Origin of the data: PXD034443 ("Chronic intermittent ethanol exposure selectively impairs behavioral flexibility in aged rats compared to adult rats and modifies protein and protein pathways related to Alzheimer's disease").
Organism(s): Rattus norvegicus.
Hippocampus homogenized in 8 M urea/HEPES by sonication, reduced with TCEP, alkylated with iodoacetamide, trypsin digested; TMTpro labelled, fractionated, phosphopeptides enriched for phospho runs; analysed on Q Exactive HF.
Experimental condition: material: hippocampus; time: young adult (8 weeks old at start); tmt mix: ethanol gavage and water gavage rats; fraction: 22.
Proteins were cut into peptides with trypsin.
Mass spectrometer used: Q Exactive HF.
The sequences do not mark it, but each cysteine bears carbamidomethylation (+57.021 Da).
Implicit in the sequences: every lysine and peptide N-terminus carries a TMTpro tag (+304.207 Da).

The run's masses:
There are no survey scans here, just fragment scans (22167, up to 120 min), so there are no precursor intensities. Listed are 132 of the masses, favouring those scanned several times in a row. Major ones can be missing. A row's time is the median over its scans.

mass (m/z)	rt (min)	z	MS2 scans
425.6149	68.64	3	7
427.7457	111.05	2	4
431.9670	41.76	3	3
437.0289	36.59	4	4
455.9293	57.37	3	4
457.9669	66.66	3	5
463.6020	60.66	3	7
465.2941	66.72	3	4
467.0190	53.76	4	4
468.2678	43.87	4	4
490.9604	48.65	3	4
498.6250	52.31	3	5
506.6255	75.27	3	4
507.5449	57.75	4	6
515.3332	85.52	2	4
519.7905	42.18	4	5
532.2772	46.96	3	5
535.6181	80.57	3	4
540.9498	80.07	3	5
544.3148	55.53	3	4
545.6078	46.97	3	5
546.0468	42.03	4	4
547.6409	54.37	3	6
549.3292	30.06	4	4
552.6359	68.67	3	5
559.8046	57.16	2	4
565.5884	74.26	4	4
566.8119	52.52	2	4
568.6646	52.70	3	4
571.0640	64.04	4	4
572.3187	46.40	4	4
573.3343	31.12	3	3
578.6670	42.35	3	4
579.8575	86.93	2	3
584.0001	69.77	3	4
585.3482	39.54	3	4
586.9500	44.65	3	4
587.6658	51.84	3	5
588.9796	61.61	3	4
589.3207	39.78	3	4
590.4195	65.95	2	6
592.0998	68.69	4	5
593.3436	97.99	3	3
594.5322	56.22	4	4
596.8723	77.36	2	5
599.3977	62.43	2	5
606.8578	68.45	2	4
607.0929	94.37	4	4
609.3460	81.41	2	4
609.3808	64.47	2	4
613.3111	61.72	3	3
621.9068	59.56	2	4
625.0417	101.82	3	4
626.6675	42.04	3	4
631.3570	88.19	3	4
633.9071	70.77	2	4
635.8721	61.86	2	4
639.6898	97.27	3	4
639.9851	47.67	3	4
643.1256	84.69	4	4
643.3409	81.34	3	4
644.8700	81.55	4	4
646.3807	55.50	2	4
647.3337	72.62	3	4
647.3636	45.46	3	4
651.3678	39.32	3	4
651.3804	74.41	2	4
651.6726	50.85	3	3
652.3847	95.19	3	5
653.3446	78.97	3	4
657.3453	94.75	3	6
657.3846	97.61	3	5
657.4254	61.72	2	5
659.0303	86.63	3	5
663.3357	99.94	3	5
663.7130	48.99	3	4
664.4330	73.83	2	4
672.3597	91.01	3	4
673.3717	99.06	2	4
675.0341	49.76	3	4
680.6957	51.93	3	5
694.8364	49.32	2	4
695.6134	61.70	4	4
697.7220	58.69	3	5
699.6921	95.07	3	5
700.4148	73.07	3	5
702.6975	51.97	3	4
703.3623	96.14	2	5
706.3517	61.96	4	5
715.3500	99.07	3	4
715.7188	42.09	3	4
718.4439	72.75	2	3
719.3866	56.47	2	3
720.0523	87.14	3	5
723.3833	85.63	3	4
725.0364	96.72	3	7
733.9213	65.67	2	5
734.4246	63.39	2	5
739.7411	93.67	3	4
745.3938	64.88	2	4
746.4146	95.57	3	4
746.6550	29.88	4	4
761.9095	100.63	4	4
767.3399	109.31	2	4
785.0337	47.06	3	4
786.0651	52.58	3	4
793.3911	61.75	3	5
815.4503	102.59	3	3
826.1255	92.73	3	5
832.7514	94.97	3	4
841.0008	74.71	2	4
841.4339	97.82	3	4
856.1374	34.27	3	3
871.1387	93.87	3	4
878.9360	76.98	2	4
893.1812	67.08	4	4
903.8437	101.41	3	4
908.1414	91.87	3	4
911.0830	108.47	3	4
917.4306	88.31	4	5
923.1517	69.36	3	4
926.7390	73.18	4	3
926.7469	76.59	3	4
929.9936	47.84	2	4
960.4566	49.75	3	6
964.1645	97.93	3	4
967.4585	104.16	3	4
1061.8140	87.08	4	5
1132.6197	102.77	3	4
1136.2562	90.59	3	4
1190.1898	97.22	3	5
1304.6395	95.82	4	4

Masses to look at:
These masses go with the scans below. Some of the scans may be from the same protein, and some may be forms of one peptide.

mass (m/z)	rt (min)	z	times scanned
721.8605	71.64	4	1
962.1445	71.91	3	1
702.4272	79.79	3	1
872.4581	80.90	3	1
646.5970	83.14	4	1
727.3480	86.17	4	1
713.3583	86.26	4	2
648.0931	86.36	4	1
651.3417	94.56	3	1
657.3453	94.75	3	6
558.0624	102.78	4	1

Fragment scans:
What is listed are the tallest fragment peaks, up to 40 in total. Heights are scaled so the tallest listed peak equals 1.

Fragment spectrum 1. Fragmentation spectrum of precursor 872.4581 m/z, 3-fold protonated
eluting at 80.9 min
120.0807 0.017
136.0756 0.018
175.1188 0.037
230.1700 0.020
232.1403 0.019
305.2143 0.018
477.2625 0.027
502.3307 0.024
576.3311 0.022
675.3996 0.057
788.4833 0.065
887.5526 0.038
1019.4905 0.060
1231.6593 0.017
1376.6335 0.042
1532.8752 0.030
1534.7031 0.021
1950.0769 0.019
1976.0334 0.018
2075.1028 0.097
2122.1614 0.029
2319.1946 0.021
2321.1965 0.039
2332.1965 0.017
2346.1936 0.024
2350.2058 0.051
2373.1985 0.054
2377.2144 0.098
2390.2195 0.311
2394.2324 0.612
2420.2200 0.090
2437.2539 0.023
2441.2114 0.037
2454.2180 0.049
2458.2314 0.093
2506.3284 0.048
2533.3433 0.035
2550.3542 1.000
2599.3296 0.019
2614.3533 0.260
Putative peptide: GDVVIVLTGW(diox)RPGSGFTNTM(ox)R (outside chance); alternatively GDVVIVLTGW(diox)RP(ox)GSGFTNTMR (outside chance)
The site of the modification is ambiguous.
From: Pyruvate kinase PKM (Pkm, P11980), if the peptide is right
Annotation, assuming the first:
120.0807 imm. F
175.1188 y1
305.2143 cleaved tag
477.2625 b2
576.3311 b3
675.3996 b4
788.4833 b5
887.5526 b6
1019.4905 y10-CH4SO
1532.8752 b11
1976.0334 y18-CH4SO
2075.1028 y19-CH4SO

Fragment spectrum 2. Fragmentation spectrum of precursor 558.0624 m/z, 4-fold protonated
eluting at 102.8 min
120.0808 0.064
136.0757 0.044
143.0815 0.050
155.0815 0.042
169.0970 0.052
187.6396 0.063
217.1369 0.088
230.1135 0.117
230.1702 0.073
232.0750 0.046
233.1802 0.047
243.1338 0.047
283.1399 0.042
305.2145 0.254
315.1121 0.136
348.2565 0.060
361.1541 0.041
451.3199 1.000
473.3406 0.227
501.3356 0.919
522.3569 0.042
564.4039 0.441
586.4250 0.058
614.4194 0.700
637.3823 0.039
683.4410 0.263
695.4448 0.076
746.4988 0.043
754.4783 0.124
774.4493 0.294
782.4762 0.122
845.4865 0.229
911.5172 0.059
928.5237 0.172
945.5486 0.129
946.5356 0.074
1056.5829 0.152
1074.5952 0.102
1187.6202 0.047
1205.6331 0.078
Putative peptide: PVICATQMLESMIK (secure)
From: Pyruvate kinase PKM (Pkm, P11980)
Annotation:
230.1135 internal-TQ
232.0750 internal-CA
243.1338 internal-LE
305.2145 cleaved tag
361.1541 internal-TQM
451.3199 y1
473.3406 a2
501.3356 b2
564.4039 y2
586.4250 a3
614.4194 b3
695.4448 y3
774.4493 b4
782.4762 y4
845.4865 b5
911.5172 y5
928.5237 b6-H2O
946.5356 b6
1056.5829 b7-H2O
1074.5952 b7
1187.6202 b8-H2O
1205.6331 b8

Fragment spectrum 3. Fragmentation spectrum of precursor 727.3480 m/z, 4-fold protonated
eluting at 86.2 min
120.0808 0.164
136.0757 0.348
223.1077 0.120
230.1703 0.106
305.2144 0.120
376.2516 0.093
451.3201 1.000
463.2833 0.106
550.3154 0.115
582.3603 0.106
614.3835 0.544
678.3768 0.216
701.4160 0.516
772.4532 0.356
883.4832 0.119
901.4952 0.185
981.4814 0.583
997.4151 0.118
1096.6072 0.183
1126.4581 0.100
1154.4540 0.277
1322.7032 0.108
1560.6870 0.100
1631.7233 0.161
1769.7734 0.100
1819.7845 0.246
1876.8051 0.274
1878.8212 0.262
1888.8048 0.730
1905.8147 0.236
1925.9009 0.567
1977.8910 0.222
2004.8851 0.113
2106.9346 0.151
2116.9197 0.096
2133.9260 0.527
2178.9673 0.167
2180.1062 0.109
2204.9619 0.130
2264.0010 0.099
Putative peptide: ASSQSTDPLEAMAMGSVEASYK with a calcium ion in place of two protons (+37.947 Da); the site is not settled (probable)
From: Pyruvate kinase PKM (Pkm, P11980)
Annotation:
136.0757 imm. Y
305.2144 cleaved tag
376.2516 b1
451.3201 y1
463.2833 b2
550.3154 b3
614.3835 y2
678.3768 b4
701.4160 y3
772.4532 y4
883.4832 y5-H2O
901.4952 y5
981.4814 b7
1560.6870 b12
1631.7233 b13
1819.7845 b15
1888.8048 b16-H2O
1925.9009 y15
2116.9197 b18-H2O

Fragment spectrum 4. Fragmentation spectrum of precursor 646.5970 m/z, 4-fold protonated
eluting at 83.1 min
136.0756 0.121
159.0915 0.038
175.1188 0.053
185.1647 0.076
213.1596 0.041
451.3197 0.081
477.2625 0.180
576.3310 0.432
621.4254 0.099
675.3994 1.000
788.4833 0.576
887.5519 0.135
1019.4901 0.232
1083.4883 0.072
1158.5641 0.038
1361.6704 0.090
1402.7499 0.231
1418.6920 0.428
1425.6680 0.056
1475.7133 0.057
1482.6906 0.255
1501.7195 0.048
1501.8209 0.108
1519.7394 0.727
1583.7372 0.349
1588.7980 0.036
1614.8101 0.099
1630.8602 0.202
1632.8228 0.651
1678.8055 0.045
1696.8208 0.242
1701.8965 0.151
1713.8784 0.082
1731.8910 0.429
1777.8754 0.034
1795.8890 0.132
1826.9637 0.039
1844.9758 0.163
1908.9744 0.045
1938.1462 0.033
Putative peptide: GDVVIVLTGWRPGSGFTNTM(ox)R (secure)
From: Pyruvate kinase PKM (Pkm, P11980)
Annotation:
159.0915 imm. W
175.1188 y1
185.1647 internal-VI-CO
213.1596 internal-VI
477.2625 b2
576.3310 b3
675.3994 b4
788.4833 b5
887.5519 b6
1019.4901 y10-CH4SO
1083.4883 y10
1361.6704 y12-CH4SO
1418.6920 y13-CH4SO
1425.6680 y12
1482.6906 y13
1519.7394 y14-CH4SO
1583.7372 y14
1632.8228 y15-CH4SO
1678.8055 y15-H2O
1696.8208 y15
1731.8910 y16-CH4SO
1777.8754 y16-H2O
1795.8890 y16
1844.9758 y17-CH4SO
1908.9744 y17

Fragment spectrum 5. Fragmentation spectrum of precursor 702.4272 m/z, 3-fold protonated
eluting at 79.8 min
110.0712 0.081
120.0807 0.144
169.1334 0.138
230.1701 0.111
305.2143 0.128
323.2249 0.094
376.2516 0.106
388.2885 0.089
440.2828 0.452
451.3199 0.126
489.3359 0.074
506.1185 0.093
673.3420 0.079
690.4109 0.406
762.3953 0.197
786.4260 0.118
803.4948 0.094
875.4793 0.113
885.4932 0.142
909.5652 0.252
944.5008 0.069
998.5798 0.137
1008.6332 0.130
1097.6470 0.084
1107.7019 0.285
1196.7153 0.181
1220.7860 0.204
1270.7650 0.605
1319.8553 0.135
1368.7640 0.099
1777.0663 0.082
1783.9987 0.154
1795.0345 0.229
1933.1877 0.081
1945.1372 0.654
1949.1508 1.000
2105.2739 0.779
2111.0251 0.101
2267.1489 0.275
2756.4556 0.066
Putative peptide: KGDVVIVLTGWRPG (secure)
From: Pyruvate kinase PKM (Pkm, P11980)
Annotation:
305.2143 cleaved tag
673.3420 y6
786.4260 y7
885.4932 y8
909.5652 b3
998.5798 y9
1008.6332 b4
1097.6470 y10
1107.7019 b5
1196.7153 y11
1220.7860 b6
1319.8553 b7
1368.7640 y13
1933.1877 b12
2105.2739 parent

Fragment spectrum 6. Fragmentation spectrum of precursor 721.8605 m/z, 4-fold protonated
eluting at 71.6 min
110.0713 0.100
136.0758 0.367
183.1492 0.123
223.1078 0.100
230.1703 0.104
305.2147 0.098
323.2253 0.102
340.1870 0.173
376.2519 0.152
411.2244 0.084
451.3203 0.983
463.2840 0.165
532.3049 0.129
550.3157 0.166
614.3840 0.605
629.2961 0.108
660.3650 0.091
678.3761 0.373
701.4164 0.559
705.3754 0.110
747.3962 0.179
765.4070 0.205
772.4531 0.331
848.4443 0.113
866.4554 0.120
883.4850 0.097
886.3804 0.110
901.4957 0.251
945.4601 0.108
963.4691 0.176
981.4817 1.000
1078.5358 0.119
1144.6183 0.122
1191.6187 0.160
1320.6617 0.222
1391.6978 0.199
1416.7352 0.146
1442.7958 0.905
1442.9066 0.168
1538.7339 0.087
Compared with scan 3, the neutral mass is about 21.95 Da lighter. Shared peaks include scan 3's b3, b4, b7, y1, y2, y3, y4 and y5. Moved by the same mass: scan 3's b12 to 1538.7339.
Putative peptide: ASSQSTDPLEAM(ox)AMGSVEASYK (favoured); alternatively ASSQSTDPLEAMAM(ox)GSVEASYK (outside chance)
The site of the modification is ambiguous.
From: Pyruvate kinase PKM (Pkm, P11980)
Annotation, assuming the first:
136.0758 imm. Y
305.2147 cleaved tag
340.1870 internal-PLE
376.2519 b1
411.2244 internal-PLEA
451.3203 y1
463.2840 b2
532.3049 b3-H2O
550.3157 b3
614.3840 y2
629.2961 internal-PLEAM(ox)A
660.3650 b4-H2O
678.3761 b4
701.4164 y3
747.3962 b5-H2O
765.4070 b5
772.4531 y4
848.4443 b6-H2O
866.4554 b6
883.4850 y5-H2O
901.4957 y5
963.4691 b7-H2O
981.4817 b7
1078.5358 b8
1144.6183 y8
1191.6187 b9
1320.6617 b10
1391.6978 b11
1538.7339 b12

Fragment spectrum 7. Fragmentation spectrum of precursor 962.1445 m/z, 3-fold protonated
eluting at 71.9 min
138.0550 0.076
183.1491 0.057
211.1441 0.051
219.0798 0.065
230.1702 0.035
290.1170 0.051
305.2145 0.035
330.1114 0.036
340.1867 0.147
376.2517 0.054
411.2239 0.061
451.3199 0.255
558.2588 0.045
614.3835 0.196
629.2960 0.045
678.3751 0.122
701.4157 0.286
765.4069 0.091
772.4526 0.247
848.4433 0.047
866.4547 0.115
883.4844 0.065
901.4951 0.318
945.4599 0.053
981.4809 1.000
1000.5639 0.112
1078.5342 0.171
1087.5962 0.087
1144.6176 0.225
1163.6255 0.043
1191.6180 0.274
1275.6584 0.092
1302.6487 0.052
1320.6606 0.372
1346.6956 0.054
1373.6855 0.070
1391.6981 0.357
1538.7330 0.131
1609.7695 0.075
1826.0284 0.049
Against scan 3, this peptide measures about 21.95 Da lighter. Shared peaks include scan 3's b1, b4, b7, y1, y2, y3, y4 and y5. Moved by the same mass: that scan's b12 to 1538.7330, b13 to 1609.7695.
Putative peptide: ASSQSTDPLEAM(ox)AMGSVEASYK (secure)
From: Pyruvate kinase PKM (Pkm, P11980)
Annotation:
183.1491 internal-PL-CO
211.1441 internal-PL
219.0798 internal-AM(ox)
290.1170 internal-AM(ox)A
305.2145 cleaved tag
340.1867 internal-PLE
376.2517 b1
411.2239 internal-PLEA
451.3199 y1
558.2588 internal-PLEAM(ox)
614.3835 y2
629.2960 internal-PLEAM(ox)A
678.3751 b4
701.4157 y3
765.4069 b5
772.4526 y4
848.4433 b6-H2O
866.4547 b6
883.4844 y5-H2O
901.4951 y5
981.4809 b7
1000.5639 y6
1078.5342 b8
1087.5962 y7
1144.6176 y8
1163.6255 a9
1191.6180 b9
1275.6584 y9
1302.6487 b10-H2O
1320.6606 b10
1346.6956 y10
1373.6855 b11-H2O
1391.6981 b11
1538.7330 b12
1609.7695 b13

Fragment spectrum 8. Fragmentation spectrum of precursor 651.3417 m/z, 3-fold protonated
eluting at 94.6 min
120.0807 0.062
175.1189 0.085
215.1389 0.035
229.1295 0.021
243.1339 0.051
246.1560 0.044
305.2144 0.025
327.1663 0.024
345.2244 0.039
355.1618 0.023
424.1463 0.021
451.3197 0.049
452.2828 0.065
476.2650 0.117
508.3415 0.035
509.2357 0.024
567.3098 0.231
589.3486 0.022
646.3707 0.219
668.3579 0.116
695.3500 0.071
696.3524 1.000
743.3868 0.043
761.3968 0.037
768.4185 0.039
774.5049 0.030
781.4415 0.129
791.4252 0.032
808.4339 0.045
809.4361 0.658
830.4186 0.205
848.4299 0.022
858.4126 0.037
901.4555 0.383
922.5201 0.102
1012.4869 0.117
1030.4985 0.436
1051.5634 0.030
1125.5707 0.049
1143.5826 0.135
Putative peptide: no reliable match

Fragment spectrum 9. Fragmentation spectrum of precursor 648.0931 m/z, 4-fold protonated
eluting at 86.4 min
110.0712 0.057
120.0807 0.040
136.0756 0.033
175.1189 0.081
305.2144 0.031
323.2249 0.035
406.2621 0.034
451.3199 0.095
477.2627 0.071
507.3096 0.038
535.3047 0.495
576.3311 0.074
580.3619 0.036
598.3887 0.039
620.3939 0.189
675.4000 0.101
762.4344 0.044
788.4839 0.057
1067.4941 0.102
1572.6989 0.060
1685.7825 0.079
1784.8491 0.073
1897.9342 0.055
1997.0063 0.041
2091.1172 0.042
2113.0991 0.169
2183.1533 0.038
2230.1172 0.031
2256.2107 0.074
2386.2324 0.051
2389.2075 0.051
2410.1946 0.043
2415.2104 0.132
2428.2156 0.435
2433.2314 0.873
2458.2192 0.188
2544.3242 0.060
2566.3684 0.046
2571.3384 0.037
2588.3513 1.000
Putative peptide: unknown

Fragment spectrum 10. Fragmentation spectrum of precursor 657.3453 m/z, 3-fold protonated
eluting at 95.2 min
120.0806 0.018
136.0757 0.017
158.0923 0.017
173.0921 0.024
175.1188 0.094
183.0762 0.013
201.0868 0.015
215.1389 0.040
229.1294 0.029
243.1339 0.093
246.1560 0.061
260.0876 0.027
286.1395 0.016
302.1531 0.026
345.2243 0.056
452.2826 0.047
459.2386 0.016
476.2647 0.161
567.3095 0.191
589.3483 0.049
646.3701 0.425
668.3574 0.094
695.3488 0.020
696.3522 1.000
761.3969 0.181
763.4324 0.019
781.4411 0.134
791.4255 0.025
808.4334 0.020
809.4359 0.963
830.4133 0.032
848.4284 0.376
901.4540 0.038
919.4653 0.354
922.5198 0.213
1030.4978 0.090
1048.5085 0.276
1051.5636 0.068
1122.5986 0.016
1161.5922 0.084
Putative peptide: FDEILEASDGIMVAR (secure)
From: Pyruvate kinase PKM (Pkm, P11980)
Annotation:
120.0806 imm. F
158.0923 y1-NH3
173.0921 internal-EA-CO
175.1188 y1
183.0762 internal-EA-H2O
201.0868 internal-EA
215.1389 internal-EI-CO
229.1294 y2-NH3
243.1339 internal-EI
246.1560 y2
260.0876 internal-SDG
286.1395 internal-DGI
302.1531 internal-GIM
345.2243 y3
452.2826 b1
459.2386 y4-NH3
476.2647 y4
567.3095 b2
589.3483 y5
646.3701 y6
668.3574 a3
696.3522 b3
761.3969 y7
781.4411 a4
791.4255 b4-H2O
809.4359 b4
830.4133 y8-H2O
848.4284 y8
901.4540 y9-H2O
919.4653 y9
922.5198 b5
1030.4978 y10-H2O
1048.5085 y10
1051.5636 b6
1122.5986 b7
1161.5922 y11

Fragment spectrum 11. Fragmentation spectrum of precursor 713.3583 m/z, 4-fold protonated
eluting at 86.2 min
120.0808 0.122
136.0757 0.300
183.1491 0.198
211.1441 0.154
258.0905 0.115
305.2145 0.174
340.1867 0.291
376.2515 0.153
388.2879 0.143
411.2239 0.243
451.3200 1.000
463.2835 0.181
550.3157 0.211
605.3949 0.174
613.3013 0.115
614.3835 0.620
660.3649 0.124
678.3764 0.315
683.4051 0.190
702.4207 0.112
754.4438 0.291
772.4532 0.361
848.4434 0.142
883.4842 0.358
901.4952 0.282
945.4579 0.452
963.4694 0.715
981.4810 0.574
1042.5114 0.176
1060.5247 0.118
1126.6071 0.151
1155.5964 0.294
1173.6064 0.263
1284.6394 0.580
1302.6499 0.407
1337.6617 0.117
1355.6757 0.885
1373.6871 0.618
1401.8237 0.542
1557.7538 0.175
Putative peptide: unidentified

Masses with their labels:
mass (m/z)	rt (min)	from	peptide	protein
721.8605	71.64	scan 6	ASSQSTDPLEAM(ox)AMGSVEASYK (site uncertain)	Pkm
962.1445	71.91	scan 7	ASSQSTDPLEAM(ox)AMGSVEASYK	Pkm
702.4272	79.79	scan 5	KGDVVIVLTGWRPG	Pkm
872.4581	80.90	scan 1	GDVVIVLTGW(diox)RPGSGFTNTM(ox)R (only a guess)	Pkm, if the peptide is right
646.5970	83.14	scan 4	GDVVIVLTGWRPGSGFTNTM(ox)R	Pkm
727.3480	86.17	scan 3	ASSQSTDPLEAMAMGSVEASYK plus a calcium ion in place of two protons (+37.947 Da), site not determined	Pkm
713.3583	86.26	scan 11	unlabelled	-
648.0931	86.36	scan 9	unlabelled	-
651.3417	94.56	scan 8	unlabelled	-
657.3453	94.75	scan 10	FDEILEASDGIMVAR	Pkm
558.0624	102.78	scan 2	PVICATQMLESMIK	Pkm

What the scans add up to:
- Scans 2, 3, 4, 5, 6, 7 and 10: 5 peptides of Pyruvate kinase PKM (Pkm, P11980). These scans cover residues 280-294, 323-336, 401-422 and 505-526 of its 531 residues. Scan 1 may belong here too.